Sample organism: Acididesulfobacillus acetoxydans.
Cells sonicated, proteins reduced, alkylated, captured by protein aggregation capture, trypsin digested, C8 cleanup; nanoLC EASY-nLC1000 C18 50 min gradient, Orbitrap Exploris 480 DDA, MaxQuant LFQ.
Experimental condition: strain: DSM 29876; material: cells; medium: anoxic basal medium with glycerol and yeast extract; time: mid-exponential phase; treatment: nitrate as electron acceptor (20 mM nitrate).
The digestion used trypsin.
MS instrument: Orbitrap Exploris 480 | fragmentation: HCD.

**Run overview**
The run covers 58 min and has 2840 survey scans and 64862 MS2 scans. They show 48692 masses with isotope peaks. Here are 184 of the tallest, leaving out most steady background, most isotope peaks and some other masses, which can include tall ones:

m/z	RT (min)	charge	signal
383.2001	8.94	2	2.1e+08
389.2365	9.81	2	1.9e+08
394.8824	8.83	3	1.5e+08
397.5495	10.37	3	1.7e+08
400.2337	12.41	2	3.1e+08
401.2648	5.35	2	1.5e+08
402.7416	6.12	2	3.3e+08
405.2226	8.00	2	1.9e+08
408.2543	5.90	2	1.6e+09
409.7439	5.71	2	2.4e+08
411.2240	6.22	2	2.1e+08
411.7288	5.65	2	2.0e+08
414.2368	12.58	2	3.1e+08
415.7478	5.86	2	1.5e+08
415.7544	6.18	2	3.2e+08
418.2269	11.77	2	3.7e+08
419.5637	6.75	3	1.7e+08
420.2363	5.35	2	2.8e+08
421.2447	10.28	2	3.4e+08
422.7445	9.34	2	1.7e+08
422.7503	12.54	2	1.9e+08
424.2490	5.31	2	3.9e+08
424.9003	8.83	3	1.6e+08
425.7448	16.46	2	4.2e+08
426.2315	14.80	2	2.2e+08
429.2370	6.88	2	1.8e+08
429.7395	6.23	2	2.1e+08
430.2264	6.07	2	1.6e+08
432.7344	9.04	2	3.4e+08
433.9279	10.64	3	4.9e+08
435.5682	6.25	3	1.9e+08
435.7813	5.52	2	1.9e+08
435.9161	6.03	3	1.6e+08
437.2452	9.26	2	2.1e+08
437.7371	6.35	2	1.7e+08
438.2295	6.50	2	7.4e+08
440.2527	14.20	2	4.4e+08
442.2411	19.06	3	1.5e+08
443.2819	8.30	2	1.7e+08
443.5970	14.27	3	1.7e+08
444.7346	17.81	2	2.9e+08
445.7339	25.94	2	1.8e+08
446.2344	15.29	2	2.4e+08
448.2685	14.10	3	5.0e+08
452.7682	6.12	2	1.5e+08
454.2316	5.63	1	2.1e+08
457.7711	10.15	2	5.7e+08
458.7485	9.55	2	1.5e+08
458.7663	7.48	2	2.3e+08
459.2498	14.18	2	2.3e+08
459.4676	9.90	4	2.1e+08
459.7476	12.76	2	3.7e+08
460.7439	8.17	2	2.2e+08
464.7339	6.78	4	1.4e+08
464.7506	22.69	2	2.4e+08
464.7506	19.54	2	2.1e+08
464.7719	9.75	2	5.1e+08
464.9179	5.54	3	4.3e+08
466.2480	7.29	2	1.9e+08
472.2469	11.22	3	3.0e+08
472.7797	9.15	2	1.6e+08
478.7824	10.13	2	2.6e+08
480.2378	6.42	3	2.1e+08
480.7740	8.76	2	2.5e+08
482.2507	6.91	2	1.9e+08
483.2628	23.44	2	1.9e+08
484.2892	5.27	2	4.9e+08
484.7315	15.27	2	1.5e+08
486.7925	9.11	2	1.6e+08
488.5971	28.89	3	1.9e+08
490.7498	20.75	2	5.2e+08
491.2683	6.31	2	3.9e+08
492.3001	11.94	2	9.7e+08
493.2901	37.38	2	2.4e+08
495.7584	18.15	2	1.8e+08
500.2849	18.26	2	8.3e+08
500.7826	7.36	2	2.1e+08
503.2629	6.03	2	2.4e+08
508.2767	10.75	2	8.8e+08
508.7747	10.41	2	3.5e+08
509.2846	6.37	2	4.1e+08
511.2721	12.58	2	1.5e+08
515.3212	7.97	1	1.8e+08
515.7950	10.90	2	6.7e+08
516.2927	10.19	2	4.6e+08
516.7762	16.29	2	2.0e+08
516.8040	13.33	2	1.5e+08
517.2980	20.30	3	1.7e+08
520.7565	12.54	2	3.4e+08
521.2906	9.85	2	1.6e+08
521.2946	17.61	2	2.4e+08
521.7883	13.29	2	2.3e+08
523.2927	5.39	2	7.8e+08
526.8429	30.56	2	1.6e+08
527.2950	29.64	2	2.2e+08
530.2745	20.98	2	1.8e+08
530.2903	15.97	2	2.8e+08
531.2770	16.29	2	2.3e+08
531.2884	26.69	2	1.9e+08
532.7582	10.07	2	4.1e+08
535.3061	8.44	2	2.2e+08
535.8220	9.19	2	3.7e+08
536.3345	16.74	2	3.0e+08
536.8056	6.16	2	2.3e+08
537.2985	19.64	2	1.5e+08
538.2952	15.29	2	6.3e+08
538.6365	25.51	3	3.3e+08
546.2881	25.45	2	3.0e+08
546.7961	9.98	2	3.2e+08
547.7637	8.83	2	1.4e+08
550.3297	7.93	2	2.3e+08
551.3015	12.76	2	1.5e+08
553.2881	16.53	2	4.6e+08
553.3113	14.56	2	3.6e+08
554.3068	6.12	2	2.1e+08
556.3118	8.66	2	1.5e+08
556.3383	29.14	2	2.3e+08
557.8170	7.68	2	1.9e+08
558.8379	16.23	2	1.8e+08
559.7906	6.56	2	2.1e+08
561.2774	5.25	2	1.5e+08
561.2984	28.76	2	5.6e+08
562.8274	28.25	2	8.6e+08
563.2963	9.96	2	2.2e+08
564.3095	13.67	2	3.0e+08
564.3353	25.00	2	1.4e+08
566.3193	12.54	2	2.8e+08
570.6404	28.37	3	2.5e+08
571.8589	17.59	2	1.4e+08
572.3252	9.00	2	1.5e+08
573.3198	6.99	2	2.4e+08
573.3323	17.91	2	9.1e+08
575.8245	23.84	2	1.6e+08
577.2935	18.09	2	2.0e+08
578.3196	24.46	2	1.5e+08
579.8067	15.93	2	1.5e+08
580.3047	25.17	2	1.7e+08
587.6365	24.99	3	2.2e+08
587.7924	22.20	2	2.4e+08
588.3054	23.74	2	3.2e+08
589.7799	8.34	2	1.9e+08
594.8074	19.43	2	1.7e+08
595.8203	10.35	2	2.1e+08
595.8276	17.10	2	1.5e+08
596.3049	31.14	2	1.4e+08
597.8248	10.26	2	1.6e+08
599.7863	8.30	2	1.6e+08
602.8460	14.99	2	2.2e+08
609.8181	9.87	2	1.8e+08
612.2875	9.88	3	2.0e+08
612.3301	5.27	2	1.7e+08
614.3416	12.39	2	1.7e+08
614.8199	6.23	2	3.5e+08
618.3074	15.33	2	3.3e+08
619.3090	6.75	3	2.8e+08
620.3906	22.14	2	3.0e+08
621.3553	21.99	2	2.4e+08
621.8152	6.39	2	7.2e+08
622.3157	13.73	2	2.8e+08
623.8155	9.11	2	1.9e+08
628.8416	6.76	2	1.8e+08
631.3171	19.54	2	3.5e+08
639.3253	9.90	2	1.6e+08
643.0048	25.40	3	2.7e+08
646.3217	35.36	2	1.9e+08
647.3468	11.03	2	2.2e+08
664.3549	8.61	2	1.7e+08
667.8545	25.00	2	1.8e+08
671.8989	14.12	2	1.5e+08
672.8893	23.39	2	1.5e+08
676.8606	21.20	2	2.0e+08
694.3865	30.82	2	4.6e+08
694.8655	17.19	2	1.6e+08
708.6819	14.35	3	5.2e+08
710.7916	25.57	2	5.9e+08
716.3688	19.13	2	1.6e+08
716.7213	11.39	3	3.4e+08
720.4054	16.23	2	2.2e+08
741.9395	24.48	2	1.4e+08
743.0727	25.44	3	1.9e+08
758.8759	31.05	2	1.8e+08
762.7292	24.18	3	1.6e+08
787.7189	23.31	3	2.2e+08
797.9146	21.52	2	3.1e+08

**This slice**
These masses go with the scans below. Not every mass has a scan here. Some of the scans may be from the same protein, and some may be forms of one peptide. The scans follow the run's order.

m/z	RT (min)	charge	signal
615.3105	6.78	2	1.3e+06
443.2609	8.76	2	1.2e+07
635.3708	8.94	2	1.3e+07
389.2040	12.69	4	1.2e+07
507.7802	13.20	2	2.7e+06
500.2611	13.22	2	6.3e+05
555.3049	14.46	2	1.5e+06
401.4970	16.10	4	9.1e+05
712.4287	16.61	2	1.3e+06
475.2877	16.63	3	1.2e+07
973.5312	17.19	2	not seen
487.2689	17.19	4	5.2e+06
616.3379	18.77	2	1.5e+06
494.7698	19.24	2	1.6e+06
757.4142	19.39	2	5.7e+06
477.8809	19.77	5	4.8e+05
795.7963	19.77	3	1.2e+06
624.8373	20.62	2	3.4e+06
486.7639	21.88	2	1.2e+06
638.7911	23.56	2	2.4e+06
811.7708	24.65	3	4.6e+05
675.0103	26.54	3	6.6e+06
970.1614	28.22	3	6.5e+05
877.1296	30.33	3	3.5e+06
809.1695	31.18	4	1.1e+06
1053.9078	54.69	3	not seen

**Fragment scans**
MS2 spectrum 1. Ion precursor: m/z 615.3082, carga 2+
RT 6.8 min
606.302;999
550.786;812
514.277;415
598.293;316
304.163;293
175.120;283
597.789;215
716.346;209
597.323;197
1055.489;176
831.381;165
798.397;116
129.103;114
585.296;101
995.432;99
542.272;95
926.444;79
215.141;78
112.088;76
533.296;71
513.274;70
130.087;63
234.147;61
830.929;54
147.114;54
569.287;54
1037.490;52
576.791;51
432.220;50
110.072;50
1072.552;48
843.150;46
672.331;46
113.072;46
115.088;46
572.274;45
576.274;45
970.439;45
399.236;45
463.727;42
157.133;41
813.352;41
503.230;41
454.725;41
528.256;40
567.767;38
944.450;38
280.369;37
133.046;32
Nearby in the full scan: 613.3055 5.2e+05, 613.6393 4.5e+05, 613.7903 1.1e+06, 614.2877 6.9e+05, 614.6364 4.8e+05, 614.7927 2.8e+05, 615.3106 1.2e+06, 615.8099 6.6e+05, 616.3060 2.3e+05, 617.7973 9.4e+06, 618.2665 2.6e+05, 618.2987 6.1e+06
Candidate: EIRDFHQER
How sure: confident
Alternatives: none
Fragment ions: 110.072 = immonium H, 112.088 = immonium R-NH3, 175.120 = y(1), 215.141 = a(2), 304.163 = y(2), 399.236 = b(3), 432.220 = y(3), 454.725 = b(7)-H2O++, 463.727 = b(7)++, 528.256 = b(8)++, 542.272 = y(8)-NH3++, 550.786 = y(8)++, 569.287 = y(4), 606.302 = precursor-H2O++, 716.346 = y(5), 798.397 = b(6), 813.352 = y(6)-H2O, 831.381 = y(6), 926.444 = b(7), 970.439 = y(7)-NH3, 1037.490 = b(8)-H2O, 1055.489 = b(8)

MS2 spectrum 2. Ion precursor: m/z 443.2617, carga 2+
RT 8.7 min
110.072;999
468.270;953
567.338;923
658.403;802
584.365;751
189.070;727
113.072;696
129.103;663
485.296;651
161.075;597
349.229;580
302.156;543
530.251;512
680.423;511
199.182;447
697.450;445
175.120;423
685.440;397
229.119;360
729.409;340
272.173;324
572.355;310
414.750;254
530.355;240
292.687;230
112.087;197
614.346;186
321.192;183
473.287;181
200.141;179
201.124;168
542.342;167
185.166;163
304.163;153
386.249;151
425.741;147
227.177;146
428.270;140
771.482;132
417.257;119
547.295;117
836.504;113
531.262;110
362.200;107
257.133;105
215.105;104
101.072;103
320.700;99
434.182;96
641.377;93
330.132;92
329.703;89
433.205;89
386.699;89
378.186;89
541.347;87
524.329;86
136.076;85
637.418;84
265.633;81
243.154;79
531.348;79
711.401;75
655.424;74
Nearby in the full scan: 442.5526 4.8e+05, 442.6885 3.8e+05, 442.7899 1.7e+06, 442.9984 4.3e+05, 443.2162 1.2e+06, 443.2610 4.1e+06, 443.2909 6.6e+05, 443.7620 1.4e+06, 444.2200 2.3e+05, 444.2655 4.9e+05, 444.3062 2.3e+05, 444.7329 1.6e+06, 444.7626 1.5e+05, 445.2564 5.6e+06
Candidate: GMLVGRPR
How sure: confident
Alternatives: none
Fragment ions: 112.087 = immonium R-NH3, 161.075 = a(2), 175.120 = y(1), 189.070 = b(2), 243.154 = y(4)++, 272.173 = y(2), 292.687 = y(5)++, 302.156 = b(3), 349.229 = y(6)++, 414.750 = y(7)++, 428.270 = y(3), 468.270 = y(4)-NH3, 485.296 = y(4), 567.338 = y(5)-NH3, 584.365 = y(5), 614.346 = b(6), 680.423 = y(6)-NH3, 697.450 = y(6), 711.401 = b(7)

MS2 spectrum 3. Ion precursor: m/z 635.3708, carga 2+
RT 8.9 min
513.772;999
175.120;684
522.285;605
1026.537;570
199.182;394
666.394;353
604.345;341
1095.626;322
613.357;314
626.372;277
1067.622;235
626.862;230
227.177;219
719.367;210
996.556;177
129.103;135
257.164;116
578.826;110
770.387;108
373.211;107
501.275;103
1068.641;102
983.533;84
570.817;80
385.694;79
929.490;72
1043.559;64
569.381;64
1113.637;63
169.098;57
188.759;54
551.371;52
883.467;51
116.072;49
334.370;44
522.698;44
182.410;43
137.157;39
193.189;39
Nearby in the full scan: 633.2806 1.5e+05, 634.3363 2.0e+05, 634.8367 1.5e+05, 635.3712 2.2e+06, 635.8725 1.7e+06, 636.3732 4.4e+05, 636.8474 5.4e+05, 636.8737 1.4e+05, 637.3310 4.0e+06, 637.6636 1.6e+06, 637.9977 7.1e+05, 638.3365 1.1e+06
Candidate: ILPARDTTGAVR
How sure: confident
Alternatives: none
Fragment ions: 169.098 = int. PA, 175.120 = y(1), 199.182 = a(2), 227.177 = b(2), 257.164 = y(2)-NH3, 513.772 = y(10)-NH3++, 522.285 = y(10)++, 551.371 = b(5), 578.826 = y(11)++, 604.345 = y(6), 626.372 = precursor-H2O++, 626.862 = precursor-NH3++, 666.394 = b(6), 719.367 = y(7), 929.490 = y(9)-NH3, 996.556 = b(10), 1026.537 = y(10)-NH3, 1043.559 = y(10), 1067.622 = a(11), 1095.626 = b(11)

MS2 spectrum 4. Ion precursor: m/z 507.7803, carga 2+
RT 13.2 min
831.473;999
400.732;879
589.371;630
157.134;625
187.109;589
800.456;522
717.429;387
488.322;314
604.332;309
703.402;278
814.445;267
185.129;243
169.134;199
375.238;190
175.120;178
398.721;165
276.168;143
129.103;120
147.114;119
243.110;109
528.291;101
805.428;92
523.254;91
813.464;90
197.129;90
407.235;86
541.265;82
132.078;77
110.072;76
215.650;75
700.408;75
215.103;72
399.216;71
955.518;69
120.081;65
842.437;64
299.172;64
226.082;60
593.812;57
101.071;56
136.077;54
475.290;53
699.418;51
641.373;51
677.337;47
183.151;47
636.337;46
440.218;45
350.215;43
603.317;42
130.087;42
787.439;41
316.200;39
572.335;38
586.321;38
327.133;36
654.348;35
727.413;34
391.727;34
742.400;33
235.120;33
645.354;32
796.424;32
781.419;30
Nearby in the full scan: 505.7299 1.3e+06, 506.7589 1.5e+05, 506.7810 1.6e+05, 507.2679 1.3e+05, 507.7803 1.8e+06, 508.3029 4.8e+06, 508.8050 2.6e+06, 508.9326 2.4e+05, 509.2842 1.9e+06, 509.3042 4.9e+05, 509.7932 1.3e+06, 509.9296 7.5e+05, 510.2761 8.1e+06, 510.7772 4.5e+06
Candidate: DVPVENTIK
How sure: confident
Alternatives: none
Fragment ions: 129.103 = y(1)-H2O, 130.087 = y(1)-NH3, 147.114 = y(1), 187.109 = a(2), 215.103 = b(2), 391.727 = y(7)-H2O++, 400.732 = y(7)++, 440.218 = int. PVEN, 475.290 = y(4), 541.265 = int. PVENT, 586.321 = y(5)-H2O, 604.332 = y(5), 654.348 = int. PVENTI, 703.402 = y(6), 800.456 = y(7)

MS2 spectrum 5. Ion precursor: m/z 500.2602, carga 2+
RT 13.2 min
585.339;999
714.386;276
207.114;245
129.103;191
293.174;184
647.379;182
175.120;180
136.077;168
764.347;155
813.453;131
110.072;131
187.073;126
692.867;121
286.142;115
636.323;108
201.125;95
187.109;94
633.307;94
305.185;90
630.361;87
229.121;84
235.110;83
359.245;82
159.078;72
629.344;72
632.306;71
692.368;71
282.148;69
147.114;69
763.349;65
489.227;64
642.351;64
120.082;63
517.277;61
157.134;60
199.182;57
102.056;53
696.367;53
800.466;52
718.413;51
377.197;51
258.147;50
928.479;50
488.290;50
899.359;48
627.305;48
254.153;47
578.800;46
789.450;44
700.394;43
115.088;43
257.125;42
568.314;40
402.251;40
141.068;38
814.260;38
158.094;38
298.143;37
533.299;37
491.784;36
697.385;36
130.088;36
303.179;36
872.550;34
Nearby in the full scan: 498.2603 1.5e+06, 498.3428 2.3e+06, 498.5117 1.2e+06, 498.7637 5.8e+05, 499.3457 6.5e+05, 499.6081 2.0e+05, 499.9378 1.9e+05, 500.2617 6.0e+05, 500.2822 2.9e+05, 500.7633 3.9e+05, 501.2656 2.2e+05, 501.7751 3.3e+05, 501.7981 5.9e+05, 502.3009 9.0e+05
Candidate: ADVEPEALR
How sure: confident
Alternatives: none
Fragment ions: 102.056 = immonium E, 158.094 = y(1)-NH3, 159.078 = a(2), 175.120 = y(1), 187.073 = b(2), 201.125 = int. VE-CO, 229.121 = int. VE, 258.147 = a(3), 286.142 = b(3), 293.174 = y(5)++, 298.143 = int. PEA, 359.245 = y(3), 488.290 = y(4), 568.314 = y(5)-NH3, 585.339 = y(5), 696.367 = y(6)-H2O, 714.386 = y(6), 813.453 = y(7), 928.479 = y(8)
Likely also present: AYMDDVAGR, 2+, precursor 499.23. Ions: 235.110 = b(2), 303.179 = y(3), 402.251 = y(4), 517.277 = y(5), 632.306 = y(6), 763.349 = y(7)

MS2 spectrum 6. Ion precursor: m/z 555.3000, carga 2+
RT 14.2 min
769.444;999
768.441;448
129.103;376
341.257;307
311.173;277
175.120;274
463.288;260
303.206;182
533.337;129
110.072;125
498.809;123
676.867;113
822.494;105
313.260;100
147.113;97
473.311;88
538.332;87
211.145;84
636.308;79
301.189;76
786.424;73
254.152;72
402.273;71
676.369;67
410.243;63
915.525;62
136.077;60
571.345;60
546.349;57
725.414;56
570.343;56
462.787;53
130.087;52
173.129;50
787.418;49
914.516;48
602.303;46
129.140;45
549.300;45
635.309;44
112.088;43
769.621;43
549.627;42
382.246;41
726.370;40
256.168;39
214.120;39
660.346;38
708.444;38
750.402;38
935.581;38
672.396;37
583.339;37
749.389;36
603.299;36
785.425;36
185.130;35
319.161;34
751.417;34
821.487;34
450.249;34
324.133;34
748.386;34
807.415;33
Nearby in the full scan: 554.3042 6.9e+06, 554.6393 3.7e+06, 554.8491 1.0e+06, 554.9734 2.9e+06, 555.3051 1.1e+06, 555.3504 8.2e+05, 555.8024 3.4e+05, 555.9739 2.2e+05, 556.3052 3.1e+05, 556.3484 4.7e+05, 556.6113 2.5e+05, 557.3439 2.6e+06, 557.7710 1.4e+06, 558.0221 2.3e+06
Candidate: VQRFEFQR
How sure: fairly confident
Alternatives: none
Fragment ions: 112.088 = immonium R-NH3, 175.120 = y(1), 450.249 = y(3), 660.346 = b(5), 726.370 = y(5), 807.415 = b(6)

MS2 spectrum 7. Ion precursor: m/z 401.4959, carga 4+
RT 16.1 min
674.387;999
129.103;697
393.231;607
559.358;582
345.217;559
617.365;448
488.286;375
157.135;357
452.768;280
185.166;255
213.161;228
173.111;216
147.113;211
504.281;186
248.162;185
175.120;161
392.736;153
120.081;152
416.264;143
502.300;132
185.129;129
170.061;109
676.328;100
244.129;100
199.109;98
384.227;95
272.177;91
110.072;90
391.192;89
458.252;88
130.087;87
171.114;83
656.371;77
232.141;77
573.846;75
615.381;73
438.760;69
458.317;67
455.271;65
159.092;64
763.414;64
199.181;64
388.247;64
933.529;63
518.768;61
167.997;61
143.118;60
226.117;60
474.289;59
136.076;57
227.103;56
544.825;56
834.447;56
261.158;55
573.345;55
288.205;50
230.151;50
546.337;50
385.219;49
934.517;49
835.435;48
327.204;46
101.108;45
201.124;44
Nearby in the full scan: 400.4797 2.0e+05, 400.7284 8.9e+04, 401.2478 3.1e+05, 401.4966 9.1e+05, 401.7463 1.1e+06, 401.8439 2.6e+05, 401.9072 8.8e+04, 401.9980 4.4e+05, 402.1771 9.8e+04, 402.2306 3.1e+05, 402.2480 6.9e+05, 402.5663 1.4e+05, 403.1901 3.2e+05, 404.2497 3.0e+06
Candidate: VIVKTPHEALGIPTK
How sure: confident
Alternatives: none
Fragment ions: 101.108 = immonium K, 110.072 = immonium H, 129.103 = y(1)-H2O, 130.087 = y(1)-NH3, 147.113 = y(1), 173.111 = y(3)++, 185.166 = a(2), 213.161 = b(2), 230.151 = y(2)-H2O, 248.162 = y(2), 327.204 = y(3)-H2O, 345.217 = y(3), 388.247 = b(7)++, 452.768 = b(8)++, 488.286 = b(9)++, 544.825 = b(10)++, 573.345 = b(11)++, 573.846 = b(11)++ isotope

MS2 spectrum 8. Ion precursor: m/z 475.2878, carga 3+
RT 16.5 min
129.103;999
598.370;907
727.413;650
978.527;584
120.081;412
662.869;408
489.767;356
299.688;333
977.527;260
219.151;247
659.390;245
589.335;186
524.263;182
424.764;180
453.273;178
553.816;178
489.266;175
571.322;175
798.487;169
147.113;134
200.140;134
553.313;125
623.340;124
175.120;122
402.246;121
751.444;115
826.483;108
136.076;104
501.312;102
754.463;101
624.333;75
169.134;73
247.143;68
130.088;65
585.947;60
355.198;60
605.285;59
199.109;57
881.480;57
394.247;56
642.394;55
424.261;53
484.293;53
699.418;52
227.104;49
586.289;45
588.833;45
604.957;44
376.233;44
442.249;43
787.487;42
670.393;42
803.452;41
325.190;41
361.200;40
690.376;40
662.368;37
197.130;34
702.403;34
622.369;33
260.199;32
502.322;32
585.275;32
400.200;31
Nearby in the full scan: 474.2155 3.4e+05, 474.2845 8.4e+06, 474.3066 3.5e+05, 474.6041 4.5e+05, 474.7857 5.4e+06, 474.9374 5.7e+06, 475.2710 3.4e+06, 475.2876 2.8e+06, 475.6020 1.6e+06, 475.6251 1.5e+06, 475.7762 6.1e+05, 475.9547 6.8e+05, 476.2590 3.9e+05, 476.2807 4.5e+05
Candidate: RVVESVGVPVQVR
How sure: confident
Alternatives: none
Fragment ions: 175.120 = y(1), 299.688 = y(5)++, 325.190 = int. PVQ, 402.246 = y(3), 484.293 = b(4), 501.312 = y(4), 553.313 = b(5)-H2O, 571.322 = b(5), 598.370 = y(5), 642.394 = a(6), 670.393 = b(6), 699.418 = a(7), 727.413 = b(7), 754.463 = y(7), 798.487 = a(8), 826.483 = b(8)

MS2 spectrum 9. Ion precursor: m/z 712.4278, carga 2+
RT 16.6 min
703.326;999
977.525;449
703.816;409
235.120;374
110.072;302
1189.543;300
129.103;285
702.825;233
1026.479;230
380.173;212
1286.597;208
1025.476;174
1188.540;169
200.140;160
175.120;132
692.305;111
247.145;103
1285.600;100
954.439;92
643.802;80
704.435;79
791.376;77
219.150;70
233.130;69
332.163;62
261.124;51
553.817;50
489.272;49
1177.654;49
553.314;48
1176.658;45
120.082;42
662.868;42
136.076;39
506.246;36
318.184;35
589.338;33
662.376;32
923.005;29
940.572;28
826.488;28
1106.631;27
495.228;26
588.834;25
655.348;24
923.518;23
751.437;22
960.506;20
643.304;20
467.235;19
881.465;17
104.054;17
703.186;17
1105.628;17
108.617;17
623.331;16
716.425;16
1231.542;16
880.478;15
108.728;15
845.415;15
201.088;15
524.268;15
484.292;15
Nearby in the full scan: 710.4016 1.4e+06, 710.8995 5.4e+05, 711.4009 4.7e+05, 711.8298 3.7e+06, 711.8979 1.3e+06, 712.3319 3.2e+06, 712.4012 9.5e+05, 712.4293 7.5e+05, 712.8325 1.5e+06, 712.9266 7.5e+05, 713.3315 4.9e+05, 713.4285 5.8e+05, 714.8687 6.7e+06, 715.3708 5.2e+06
Same neutral mass as scan 8, in a different charge state and at about the same time. Recurring here: that scan's b(4), b(8) and y(1).
Candidate: RVVESVGVPVQVR
How sure: fairly confident
Alternatives: none
Fragment ions: 175.120 = y(1), 484.292 = b(4), 553.314 = b(5)-H2O, 826.488 = b(8), 923.518 = b(9), 940.572 = y(9)
Likely also present: HPYAYVGEMAER, 2+, precursor 711.83. Ions: 235.120 = b(2), 506.246 = y(4), 692.305 = y(6), 791.376 = y(7), 954.439 = y(8), 1025.476 = y(9), 1188.540 = y(10), 1285.600 = y(11)

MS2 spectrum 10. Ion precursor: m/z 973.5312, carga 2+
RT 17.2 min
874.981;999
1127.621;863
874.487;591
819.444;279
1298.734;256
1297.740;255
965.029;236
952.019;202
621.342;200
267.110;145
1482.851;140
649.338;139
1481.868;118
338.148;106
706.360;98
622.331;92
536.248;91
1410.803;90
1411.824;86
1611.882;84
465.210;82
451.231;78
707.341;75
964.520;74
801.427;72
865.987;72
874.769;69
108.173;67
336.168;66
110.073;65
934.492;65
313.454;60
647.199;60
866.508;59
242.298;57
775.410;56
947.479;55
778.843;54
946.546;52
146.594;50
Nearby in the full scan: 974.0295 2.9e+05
Candidate: TPHEALGIPTKEANAAGLR
How sure: fairly confident
Alternatives: none
Fragment ions: 110.073 = immonium H, 267.110 = int. HE, 336.168 = b(3), 338.148 = int. HEA, 451.231 = int. HEAL, 465.210 = b(4), 536.248 = b(5), 621.342 = a(6), 649.338 = b(6), 706.360 = b(7), 801.427 = y(8), 819.444 = b(8), 865.987 = y(17)-NH3++, 874.487 = y(17)++, 874.981 = y(17)++ isotope, 964.520 = precursor-H2O++, 965.029 = precursor-NH3++, 1127.621 = y(11), 1297.740 = y(13), 1298.734 = y(13) isotope, 1410.803 = y(14), 1481.868 = y(15)

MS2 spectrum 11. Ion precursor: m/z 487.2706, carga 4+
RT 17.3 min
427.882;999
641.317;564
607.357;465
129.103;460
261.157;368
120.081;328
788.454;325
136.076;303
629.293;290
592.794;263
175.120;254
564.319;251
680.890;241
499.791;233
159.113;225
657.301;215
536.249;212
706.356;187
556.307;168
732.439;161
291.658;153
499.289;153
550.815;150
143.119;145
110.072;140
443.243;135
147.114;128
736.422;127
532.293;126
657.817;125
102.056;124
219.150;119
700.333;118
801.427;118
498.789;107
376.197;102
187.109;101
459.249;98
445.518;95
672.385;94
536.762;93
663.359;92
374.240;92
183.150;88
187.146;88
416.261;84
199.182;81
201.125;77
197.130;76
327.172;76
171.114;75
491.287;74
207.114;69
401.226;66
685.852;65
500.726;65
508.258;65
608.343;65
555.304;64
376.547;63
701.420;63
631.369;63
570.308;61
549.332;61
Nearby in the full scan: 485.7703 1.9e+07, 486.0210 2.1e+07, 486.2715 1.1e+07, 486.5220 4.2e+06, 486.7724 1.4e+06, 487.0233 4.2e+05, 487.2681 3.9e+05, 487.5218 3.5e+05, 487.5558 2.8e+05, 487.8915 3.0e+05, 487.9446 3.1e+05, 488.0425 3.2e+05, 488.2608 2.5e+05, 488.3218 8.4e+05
The same neutral mass as scan 10, in a different charge state and at about the same time. Shared peaks include that scan's b(5), b(7) and y(8).
Candidate: TPHEALGIPTKEANAAGLR
How sure: fairly confident
Alternatives: none
Fragment ions: 102.056 = immonium E, 110.072 = immonium H, 171.114 = a(2), 175.120 = y(1), 376.547 = y(11)+++, 401.226 = b(8)-H2O++, 416.261 = y(4), 508.258 = a(5), 536.249 = b(5), 555.304 = y(11)-H2O++, 564.319 = y(11)++, 672.385 = y(7), 706.356 = b(7), 801.427 = y(8)

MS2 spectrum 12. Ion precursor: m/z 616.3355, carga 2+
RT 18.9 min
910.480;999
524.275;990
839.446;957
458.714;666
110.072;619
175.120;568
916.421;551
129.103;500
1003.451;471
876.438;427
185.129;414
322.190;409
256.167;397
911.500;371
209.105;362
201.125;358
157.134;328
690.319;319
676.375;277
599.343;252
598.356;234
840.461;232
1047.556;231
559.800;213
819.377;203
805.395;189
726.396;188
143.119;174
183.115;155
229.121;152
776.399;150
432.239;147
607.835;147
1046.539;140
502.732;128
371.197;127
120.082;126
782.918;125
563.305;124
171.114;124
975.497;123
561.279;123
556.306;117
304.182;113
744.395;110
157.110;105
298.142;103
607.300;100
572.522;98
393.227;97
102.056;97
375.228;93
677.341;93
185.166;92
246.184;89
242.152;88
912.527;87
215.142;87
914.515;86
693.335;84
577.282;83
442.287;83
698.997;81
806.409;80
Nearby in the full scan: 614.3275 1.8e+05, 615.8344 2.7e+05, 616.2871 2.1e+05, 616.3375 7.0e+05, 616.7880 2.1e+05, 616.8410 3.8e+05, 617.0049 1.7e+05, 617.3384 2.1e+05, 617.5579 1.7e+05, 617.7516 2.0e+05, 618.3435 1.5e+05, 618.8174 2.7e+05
Candidate: IAHAYLFSGPR
How sure: confident
Alternatives: none
Fragment ions: 110.072 = immonium H, 120.082 = immonium F, 157.110 = y(1)-H2O, 157.134 = a(2), 175.120 = y(1), 185.129 = b(2), 304.182 = b(3)-H2O, 322.190 = b(3), 393.227 = b(4), 524.275 = y(9)++, 559.800 = y(10)++, 563.305 = y(5), 676.375 = y(6), 839.446 = y(7), 910.480 = y(8), 1047.556 = y(9)
Likely also present: ALAVAEVNAGMGK, 2+, precursor 615.83. Ions: 256.167 = b(3), 577.282 = y(6), 805.395 = y(8), 975.497 = y(10), 1046.539 = y(11)

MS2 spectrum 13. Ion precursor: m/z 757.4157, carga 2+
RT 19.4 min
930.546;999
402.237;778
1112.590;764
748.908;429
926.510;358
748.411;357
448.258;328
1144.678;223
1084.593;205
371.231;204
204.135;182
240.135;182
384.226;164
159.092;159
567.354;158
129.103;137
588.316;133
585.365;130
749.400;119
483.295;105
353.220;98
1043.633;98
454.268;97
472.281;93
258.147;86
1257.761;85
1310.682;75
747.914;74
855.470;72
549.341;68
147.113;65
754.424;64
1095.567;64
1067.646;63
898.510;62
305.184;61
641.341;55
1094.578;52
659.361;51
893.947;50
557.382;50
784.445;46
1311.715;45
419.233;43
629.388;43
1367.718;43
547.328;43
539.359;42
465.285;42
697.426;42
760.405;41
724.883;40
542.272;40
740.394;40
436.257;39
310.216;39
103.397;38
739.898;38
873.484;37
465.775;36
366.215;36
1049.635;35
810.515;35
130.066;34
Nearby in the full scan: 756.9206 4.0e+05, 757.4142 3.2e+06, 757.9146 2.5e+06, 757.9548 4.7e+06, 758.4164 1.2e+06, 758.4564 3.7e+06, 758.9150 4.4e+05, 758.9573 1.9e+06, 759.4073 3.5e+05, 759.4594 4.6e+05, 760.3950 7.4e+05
Candidate: QRQEVLTAWPTGK
How sure: confident
Alternatives: none
Fragment ions: 129.103 = y(1)-H2O, 147.113 = y(1), 159.092 = immonium W, 204.135 = y(2), 305.184 = y(3), 384.226 = y(4)-H2O, 402.237 = y(4), 419.233 = b(7)-H2O++, 542.272 = b(4), 588.316 = y(5), 641.341 = b(5), 659.361 = y(6), 748.411 = precursor-H2O++, 748.908 = precursor-NH3++, 754.424 = b(6), 760.405 = y(7), 855.470 = b(7), 873.484 = y(8), 898.510 = a(8), 926.510 = b(8), 1084.593 = a(9), 1094.578 = b(9)-H2O, 1095.567 = b(9)-NH3, 1112.590 = b(9), 1310.682 = b(11), 1367.718 = b(12)
Likely also present: EKITIPASKVPGFK, 2+, precursor 757.95. Ions: 258.147 = b(2), 371.231 = b(3), 448.258 = y(4), 472.281 = b(4), 547.328 = y(5), 585.365 = b(5), 930.546 = y(9), 1043.633 = y(10), 1067.646 = b(10), 1144.678 = y(11), 1257.761 = y(12)

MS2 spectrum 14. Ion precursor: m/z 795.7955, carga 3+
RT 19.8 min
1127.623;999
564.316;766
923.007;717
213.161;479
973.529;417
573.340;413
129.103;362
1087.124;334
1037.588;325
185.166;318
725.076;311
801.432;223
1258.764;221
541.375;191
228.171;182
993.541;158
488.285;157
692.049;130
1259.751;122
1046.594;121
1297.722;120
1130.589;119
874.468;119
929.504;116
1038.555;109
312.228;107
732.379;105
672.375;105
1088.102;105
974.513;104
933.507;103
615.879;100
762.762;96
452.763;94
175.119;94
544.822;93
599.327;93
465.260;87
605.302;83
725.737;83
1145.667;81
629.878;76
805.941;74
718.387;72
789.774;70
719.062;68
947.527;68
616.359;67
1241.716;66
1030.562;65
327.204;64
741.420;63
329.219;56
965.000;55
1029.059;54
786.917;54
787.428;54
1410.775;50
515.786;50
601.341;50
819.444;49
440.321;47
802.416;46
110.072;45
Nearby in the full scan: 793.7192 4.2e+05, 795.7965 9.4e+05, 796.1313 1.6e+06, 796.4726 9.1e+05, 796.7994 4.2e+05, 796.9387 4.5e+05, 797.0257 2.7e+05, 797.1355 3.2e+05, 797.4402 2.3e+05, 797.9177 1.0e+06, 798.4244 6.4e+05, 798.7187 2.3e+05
Compared with scan 11, the neutral mass is about 439.31 Da heavier. Shared peaks include scan 11's y(1), y(7), y(8) and y(11)++. Moved by the same mass: scan 11's b(7) to 1145.667 (b(11) here).
Candidate: VIVKTPHEALGIPTKEANAAGLR
How sure: confident
Alternatives: none
Fragment ions: 110.072 = immonium H, 175.119 = y(1), 185.166 = a(2), 213.161 = b(2), 228.171 = int. VK, 312.228 = b(3), 327.204 = int. KTP, 329.219 = int. VKT, 440.321 = b(4), 452.763 = b(8)++, 465.260 = y(9)++, 488.285 = b(9)++, 515.786 = y(10)++, 541.375 = b(5), 544.822 = b(10)++, 564.316 = y(11)++, 573.340 = b(11)++, 601.341 = y(6), 605.302 = int. PHEALG, 629.878 = b(12)++, 672.375 = y(7), 692.049 = y(20)+++, 725.076 = y(21)+++, 741.420 = y(15)++, 789.774 = precursor-H2O+++, 801.432 = y(8), 805.941 = y(16)++, 874.468 = y(17)++, 923.007 = y(18)++, 929.504 = y(9), 965.000 = y(19)-NH3++, 973.529 = y(19)++, 1029.059 = y(20)-NH3++, 1030.562 = y(10), 1037.588 = y(20)++, 1087.124 = y(21)++, 1127.623 = y(11), 1145.667 = b(11), 1241.716 = b(12)-NH3, 1258.764 = b(12), 1297.722 = y(13)

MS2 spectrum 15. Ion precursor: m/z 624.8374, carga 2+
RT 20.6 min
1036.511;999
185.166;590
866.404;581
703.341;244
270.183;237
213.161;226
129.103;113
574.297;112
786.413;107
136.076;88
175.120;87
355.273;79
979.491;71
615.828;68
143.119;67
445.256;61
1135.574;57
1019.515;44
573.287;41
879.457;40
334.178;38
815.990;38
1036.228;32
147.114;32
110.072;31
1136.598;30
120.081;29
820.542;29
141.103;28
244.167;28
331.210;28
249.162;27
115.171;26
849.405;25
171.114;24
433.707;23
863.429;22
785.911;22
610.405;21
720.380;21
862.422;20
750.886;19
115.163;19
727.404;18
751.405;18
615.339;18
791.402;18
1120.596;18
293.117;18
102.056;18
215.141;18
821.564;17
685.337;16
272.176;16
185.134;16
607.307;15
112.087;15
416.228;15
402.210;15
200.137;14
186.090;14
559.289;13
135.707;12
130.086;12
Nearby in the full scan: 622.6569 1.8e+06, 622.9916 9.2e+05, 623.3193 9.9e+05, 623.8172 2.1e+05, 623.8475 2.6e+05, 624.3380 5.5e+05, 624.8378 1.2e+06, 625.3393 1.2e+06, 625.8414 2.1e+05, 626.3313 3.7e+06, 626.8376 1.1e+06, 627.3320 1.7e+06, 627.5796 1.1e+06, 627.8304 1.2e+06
Candidate: LVGLYEENGVR
How sure: confident
Alternatives: none
Fragment ions: 102.056 = immonium E, 112.087 = immonium R-NH3, 136.076 = immonium Y, 143.119 = int. GL-CO, 171.114 = int. GL, 175.120 = y(1), 185.166 = a(2), 213.161 = b(2), 270.183 = b(3), 293.117 = int. YE, 331.210 = y(3), 334.178 = int. GLY, 433.707 = y(7)++, 445.256 = y(4), 559.289 = y(10)-H2O++, 574.297 = y(5), 615.828 = precursor-H2O++, 703.341 = y(6), 786.413 = b(7)-H2O, 866.404 = y(7), 979.491 = y(8), 1036.511 = y(9), 1135.574 = y(10)

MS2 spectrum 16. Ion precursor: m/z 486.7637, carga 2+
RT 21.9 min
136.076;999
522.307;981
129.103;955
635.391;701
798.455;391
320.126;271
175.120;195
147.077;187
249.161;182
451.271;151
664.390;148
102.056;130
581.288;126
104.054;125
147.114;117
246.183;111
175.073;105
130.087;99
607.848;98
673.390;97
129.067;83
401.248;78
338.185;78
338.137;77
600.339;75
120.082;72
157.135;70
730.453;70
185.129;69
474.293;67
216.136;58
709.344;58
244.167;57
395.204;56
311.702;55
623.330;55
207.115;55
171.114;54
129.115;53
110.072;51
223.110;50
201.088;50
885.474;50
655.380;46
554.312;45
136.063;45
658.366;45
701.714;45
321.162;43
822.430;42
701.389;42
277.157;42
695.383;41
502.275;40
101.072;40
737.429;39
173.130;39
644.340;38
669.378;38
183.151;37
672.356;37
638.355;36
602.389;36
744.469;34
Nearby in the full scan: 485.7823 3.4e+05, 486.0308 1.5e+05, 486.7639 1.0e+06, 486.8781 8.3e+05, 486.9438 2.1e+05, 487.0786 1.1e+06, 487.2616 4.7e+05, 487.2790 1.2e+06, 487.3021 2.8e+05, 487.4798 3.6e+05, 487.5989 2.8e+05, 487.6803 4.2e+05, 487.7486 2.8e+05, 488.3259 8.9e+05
Candidate: SSYIALYR
How sure: confident
Alternatives: none
Fragment ions: 129.115 = immonium R, 136.076 = immonium Y, 147.077 = a(2), 157.135 = int. IA-CO, 175.073 = b(2), 175.120 = y(1), 185.129 = int. IA, 249.161 = int. YI-CO, 277.157 = int. YI, 320.126 = b(3)-H2O, 338.137 = b(3), 338.185 = y(2), 451.271 = y(3), 522.307 = y(4), 635.391 = y(5), 798.455 = y(6)

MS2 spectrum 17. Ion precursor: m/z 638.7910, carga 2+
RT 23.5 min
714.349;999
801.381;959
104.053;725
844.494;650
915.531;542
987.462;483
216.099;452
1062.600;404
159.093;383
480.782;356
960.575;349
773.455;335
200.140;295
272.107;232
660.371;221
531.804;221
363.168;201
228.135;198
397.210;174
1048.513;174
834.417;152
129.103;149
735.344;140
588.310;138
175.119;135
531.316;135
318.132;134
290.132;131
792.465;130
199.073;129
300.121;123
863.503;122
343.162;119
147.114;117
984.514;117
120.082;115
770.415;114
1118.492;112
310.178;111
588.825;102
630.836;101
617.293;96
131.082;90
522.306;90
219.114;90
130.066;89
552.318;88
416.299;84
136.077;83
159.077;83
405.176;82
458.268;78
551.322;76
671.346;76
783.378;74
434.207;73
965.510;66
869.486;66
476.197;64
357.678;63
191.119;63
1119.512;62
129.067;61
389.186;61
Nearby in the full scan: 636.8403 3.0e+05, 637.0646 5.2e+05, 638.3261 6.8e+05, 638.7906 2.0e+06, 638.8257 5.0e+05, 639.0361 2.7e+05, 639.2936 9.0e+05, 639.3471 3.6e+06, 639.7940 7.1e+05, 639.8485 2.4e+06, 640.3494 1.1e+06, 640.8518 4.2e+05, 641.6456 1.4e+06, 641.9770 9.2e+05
Candidate: GTMWSPGYSYK
How sure: confident
Alternatives: none
Fragment ions: 104.053 = immonium M, 129.103 = y(1)-H2O, 131.082 = a(2), 136.077 = immonium Y, 147.114 = y(1), 159.077 = b(2), 159.093 = immonium W, 272.107 = b(3)-H2O, 310.178 = y(2), 357.678 = y(6)++, 397.210 = y(3), 405.176 = int. SPGY, 476.197 = b(4), 617.293 = y(5), 714.349 = y(6), 783.378 = y(7)-H2O, 801.381 = y(7), 987.462 = y(8)
Likely also present: DTTPAQLAAVYK, 2+, precursor 639.35. Ions: 318.132 = b(3), 551.322 = y(5), 792.465 = y(7), 863.503 = y(8)

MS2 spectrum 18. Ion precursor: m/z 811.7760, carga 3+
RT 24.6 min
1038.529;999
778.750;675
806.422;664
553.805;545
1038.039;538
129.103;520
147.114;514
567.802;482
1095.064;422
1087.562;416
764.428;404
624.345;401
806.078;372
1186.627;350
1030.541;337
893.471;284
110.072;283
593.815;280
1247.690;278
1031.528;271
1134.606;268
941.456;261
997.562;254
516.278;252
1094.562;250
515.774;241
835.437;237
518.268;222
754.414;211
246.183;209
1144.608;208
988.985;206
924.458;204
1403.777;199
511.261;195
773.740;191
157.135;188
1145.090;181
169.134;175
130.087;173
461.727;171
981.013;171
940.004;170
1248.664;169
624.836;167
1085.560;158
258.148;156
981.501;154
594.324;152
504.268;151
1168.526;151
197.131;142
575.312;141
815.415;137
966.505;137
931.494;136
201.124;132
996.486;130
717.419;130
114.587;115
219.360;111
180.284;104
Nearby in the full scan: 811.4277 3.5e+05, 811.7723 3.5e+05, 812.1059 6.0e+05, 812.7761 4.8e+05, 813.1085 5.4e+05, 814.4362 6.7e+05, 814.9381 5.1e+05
Candidate: VPQDVDRNPIIVGHEFSGNIVK
How sure: confident
Alternatives: none
Fragment ions: 110.072 = immonium H, 129.103 = y(1)-H2O, 130.087 = y(1)-NH3, 147.114 = y(1), 169.134 = a(2), 197.131 = b(2), 246.183 = y(2), 511.261 = b(9)++, 515.774 = y(9)++, 516.278 = y(9)++ isotope, 567.802 = b(10)++, 593.815 = y(11)++, 624.345 = b(11)++, 764.428 = y(7), 778.750 = y(21)+++, 835.437 = b(15)++, 893.471 = y(8), 924.458 = b(8), 981.013 = b(18)++, 997.562 = y(18)++, 1030.541 = y(9), 1038.039 = b(19)++, 1085.560 = b(20)-H2O++, 1087.562 = y(10), 1094.562 = b(20)++, 1095.064 = b(20)++ isotope, 1134.606 = b(10), 1186.627 = y(11), 1247.690 = b(11), 1403.777 = b(13)

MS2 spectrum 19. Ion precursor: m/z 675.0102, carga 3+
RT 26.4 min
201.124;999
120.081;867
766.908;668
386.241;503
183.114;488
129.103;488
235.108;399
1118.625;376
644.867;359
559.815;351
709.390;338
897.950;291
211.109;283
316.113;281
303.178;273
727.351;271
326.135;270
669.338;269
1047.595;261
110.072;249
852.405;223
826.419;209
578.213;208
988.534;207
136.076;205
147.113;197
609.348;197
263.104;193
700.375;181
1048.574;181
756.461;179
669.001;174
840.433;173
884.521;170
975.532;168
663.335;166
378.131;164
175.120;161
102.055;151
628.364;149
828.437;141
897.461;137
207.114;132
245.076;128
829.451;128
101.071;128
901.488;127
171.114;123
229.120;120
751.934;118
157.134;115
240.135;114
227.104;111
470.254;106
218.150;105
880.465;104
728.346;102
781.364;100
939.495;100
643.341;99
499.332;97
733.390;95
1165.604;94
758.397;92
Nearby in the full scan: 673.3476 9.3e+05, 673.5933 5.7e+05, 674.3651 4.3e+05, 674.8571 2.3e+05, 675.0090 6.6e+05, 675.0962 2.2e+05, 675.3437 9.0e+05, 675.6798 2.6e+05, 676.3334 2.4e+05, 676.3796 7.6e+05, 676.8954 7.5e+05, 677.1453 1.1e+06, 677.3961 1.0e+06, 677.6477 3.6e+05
Candidate: EVDFDEAVAYQKELPAAK
How sure: confident
Alternatives: none
Fragment ions: 101.071 = immonium Q, 102.055 = a(1), 120.081 = immonium F, 129.103 = y(1)-H2O, 136.076 = immonium Y, 147.113 = y(1), 171.114 = int. AV, 201.124 = a(2), 207.114 = int. AY-CO, 211.109 = b(2)-H2O, 218.150 = y(2), 229.120 = b(2), 235.108 = int. AY, 240.135 = int. PAA, 245.076 = int. DE, 263.104 = int. DF, 316.113 = int. DEA, 326.135 = b(3)-H2O, 378.131 = int. DFD, 386.241 = y(4), 499.332 = y(5), 559.815 = y(10)++, 609.348 = y(11)++, 628.364 = y(6), 644.867 = y(12)++, 669.001 = precursor-H2O+++, 669.338 = precursor-NH3+++, 700.375 = y(13)-H2O++, 709.390 = y(13)++, 756.461 = y(7), 758.397 = y(14)-NH3++, 766.908 = y(14)++, 840.433 = y(15)++, 884.521 = y(8), 897.950 = y(16)++, 1047.595 = y(9), 1118.625 = y(10)

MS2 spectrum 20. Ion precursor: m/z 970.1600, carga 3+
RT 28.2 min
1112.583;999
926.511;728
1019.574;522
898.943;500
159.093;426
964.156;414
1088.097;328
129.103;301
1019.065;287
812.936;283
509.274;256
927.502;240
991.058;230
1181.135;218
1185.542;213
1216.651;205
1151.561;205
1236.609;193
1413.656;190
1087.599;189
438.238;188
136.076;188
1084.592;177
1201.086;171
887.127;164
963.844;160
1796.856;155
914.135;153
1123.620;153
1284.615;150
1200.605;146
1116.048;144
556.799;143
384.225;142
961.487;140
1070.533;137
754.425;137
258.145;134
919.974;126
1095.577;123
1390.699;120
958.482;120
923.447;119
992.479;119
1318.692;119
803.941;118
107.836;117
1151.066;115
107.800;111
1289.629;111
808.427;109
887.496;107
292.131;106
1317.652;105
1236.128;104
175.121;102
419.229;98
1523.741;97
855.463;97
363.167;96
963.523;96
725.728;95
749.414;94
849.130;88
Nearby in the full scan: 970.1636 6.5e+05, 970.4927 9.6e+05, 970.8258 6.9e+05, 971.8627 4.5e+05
Against scan 13, the neutral mass is about 1394.64 Da heavier. Shared peaks include that scan's b(6), b(7), b(8) and b(9). Shifted by that mass: scan 13's y(4) to 1796.856 (y(16) here).
Candidate: QRQEVLTAWPTGKEVDFDEAVAYQK
How sure: confident
Alternatives: none
Fragment ions: 129.103 = y(1)-H2O, 136.076 = immonium Y, 159.093 = immonium W, 258.145 = y(2)-NH3, 292.131 = int. YQ, 363.167 = int. AYQ, 384.225 = int. PTGK, 419.229 = b(7)-H2O++, 438.238 = y(3), 509.274 = y(4), 556.799 = b(9)++, 754.425 = b(6), 808.427 = y(7), 812.936 = b(14)++, 855.463 = b(7), 898.943 = y(16)++, 919.974 = b(16)++, 923.447 = y(8), 926.511 = b(8), 964.156 = precursor-H2O+++, 1070.533 = y(9), 1084.592 = a(9), 1095.577 = b(9)-NH3, 1112.583 = b(9), 1151.066 = b(20)++, 1151.561 = b(20)++ isotope, 1185.542 = y(10), 1200.605 = b(21)++, 1236.128 = b(22)++, 1284.615 = y(11), 1317.652 = b(23)++, 1390.699 = y(24)++, 1413.656 = y(12), 1523.741 = y(13)-H2O, 1796.856 = y(16)

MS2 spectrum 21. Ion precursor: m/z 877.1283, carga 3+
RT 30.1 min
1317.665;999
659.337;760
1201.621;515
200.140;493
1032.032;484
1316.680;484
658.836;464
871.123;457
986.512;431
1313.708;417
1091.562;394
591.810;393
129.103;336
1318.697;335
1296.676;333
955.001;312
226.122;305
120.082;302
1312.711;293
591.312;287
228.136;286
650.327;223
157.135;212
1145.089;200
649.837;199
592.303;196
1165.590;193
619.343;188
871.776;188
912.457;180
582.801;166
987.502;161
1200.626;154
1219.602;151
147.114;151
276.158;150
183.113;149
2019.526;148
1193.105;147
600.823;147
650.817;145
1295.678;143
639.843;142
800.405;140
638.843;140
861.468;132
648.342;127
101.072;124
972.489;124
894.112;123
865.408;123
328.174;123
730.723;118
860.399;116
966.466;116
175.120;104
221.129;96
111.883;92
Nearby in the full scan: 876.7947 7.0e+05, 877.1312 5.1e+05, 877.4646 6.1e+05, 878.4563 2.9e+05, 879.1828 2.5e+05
Candidate: QVLN[Deamidated]MLRDQTLPQTEELTLEEK
How sure: leaning
Alternatives: QVLNMLRDQ[Deamidated]TLPQTEELTLEEK [doubtful]
Fragment ions (first sequence): 101.072 = a(1), 129.103 = y(1)-H2O, 147.114 = y(1), 200.140 = a(2), 226.122 = int. PQ, 228.136 = b(2), 276.158 = y(2), 591.810 = b(10)-H2O++, 592.303 = b(10)-NH3++, 600.823 = b(10)++, 619.343 = y(5), 648.342 = b(11)-H2O++, 649.837 = y(11)-H2O++, 650.327 = y(11)-NH3++, 658.836 = y(11)++, 861.468 = y(7), 871.123 = precursor-H2O+++, 972.489 = y(8)-H2O, 1091.562 = y(9), 1145.089 = y(19)++, 1193.105 = y(20)-NH3++, 1200.626 = b(10), 1201.621 = y(20)++, 1219.602 = y(10), 1295.678 = b(11)-H2O, 1296.676 = b(11)-NH3, 1313.708 = b(11), 1316.680 = y(11)

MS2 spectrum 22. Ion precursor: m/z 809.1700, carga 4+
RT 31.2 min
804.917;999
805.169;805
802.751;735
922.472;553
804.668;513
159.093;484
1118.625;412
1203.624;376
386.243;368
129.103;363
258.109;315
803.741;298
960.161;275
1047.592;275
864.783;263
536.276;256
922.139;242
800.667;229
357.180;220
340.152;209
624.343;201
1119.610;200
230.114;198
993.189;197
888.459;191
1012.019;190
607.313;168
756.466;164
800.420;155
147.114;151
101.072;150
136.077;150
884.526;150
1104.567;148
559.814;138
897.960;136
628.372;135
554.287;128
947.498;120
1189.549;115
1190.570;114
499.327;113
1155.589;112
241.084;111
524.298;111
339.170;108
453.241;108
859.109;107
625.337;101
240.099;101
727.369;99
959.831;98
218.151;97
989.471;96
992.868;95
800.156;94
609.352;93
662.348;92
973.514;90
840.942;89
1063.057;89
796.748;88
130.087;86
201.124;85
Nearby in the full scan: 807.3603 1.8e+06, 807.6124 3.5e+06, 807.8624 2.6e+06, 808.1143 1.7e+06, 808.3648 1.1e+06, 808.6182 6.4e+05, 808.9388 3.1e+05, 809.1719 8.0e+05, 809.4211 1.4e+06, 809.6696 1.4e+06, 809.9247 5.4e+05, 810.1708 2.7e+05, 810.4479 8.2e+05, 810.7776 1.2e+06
Compared with scan 19, the neutral mass is about 1210.64 Da heavier. Shared peaks include that scan's y(6), y(7), y(8), y(9), y(10), y(10)++, y(11)++ and y(16)++.
Candidate: QEVLTAWPTGKEVDFDEAVAYQKELPAAK
How sure: confident
Alternatives: none
Fragment ions: 101.072 = a(1), 129.103 = y(1)-H2O, 130.087 = y(1)-NH3, 136.077 = immonium Y, 147.114 = y(1), 159.093 = immonium W, 201.124 = y(2)-NH3, 218.151 = y(2), 230.114 = a(2), 240.099 = b(2)-H2O, 241.084 = b(2)-NH3, 258.109 = b(2), 339.170 = b(3)-H2O, 340.152 = b(3)-NH3, 357.180 = b(3), 386.243 = y(4), 453.241 = b(4)-NH3, 499.327 = y(5), 524.298 = y(9)++, 554.287 = b(5)-NH3, 559.814 = y(10)++, 609.352 = y(11)++, 624.343 = b(6)-H2O, 628.372 = y(6), 756.466 = y(7), 802.751 = y(22)+++, 804.668 = precursor-H2O++++, 804.917 = precursor-NH3++++, 805.169 = precursor-NH3++++ isotope, 864.783 = y(23)+++, 884.526 = y(8), 888.459 = y(24)+++, 897.960 = y(16)++, 922.139 = y(25)+++, 922.472 = y(25)+++ isotope, 947.498 = y(17)++, 959.831 = y(26)+++, 960.161 = y(26)+++ isotope, 992.868 = y(27)+++, 1012.019 = y(18)++, 1047.592 = y(9), 1104.567 = y(20)++, 1118.625 = y(10), 1203.624 = y(22)++

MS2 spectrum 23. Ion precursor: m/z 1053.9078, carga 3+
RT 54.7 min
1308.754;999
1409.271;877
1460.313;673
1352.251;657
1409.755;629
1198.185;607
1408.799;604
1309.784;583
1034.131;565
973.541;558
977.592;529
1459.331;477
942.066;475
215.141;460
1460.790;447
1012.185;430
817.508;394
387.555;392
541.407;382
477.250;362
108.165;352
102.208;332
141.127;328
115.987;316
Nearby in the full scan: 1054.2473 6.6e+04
Candidate: ELTGGSGYDDVLAFTPVKPVVELADKILGR
How sure: tentative
Alternatives: none
Fragment ions: 215.141 = a(2), 817.508 = y(15)++, 1198.185 = y(22)++, 1309.784 = y(12)

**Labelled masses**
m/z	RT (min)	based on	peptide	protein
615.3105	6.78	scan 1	EIRDFHQER	glmE
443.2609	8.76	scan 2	GMLVGRPR	glmE
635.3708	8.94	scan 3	ILPARDTTGAVR	glmE
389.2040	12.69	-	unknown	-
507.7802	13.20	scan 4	DVPVENTIK	glmE
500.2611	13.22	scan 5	ADVEPEALR	DNA-directed DNA polymerase (A0A8S0Y1R6)
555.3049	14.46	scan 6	VQRFEFQR	DNA-directed DNA polymerase (A0A8S0Y1R6)
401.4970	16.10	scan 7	VIVKTPHEALGIPTK	glmE
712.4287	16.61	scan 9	RVVESVGVPVQVR	glmE
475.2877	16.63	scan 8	RVVESVGVPVQVR	glmE
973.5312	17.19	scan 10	TPHEALGIPTKEANAAGLR	glmE
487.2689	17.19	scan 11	TPHEALGIPTKEANAAGLR	glmE
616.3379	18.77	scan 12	IAHAYLFSGPR	DNA-directed DNA polymerase (A0A8S0Y1R6)
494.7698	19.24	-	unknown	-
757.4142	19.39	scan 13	QRQEVLTAWPTGK	glmE
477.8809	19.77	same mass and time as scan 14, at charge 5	VIVKTPHEALGIPTKEANAAGLR	glmE
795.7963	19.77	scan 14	VIVKTPHEALGIPTKEANAAGLR	glmE
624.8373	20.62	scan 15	LVGLYEENGVR	glmE
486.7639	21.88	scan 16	SSYIALYR	DNA-directed DNA polymerase (A0A8S0Y1R6)
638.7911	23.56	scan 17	GTMWSPGYSYK	Alcohol dehydrogenase GroES-like domain protein (A0A8S0X4K0)
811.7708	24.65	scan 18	VPQDVDRNPIIVGHEFSGNIVK	Alcohol dehydrogenase GroES-like domain protein (A0A8S0X4K0)
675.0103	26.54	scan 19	EVDFDEAVAYQKELPAAK	glmE
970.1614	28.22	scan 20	QRQEVLTAWPTGKEVDFDEAVAYQK	glmE
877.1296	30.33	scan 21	QVLN[Deamidated]MLRDQTLPQTEELTLEEK (site uncertain)	glmE
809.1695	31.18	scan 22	QEVLTAWPTGKEVDFDEAVAYQKELPAAK	glmE
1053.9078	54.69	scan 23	ELTGGSGYDDVLAFTPVKPVVELADKILGR (uncertain)	Alcohol dehydrogenase GroES-like domain protein (A0A8S0X4K0), if the peptide is right

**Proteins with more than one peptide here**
- Scans 1, 2, 3, 4, 7, 8, 9, 10, 11, 13, 14, 15, 19, 20, 21 and 22: 14 peptides of Glutamate mutase epsilon subunit (glmE, A0A8S0VVH7). These scans cover residues 16-46, 137-149, 184-192, 200-210, 323-345, 349-370, 418-429, 441-449 and 476-483 of its 484 residues.
- Scans 5, 6, 12 and 16: 4 peptides of DNA-directed DNA polymerase (DEACI_0489, A0A8S0Y1R6). These scans cover residues 2-9, 38-48, 171-178 and 198-206 of its 632 residues.
- Scans 17 and 18: 2 peptides of Alcohol dehydrogenase GroES-like domain protein (DEACI_1493, A0A8S0X4K0). These scans cover residues 55-76 and 101-111 of its 418 residues. Scan 23 may belong here too.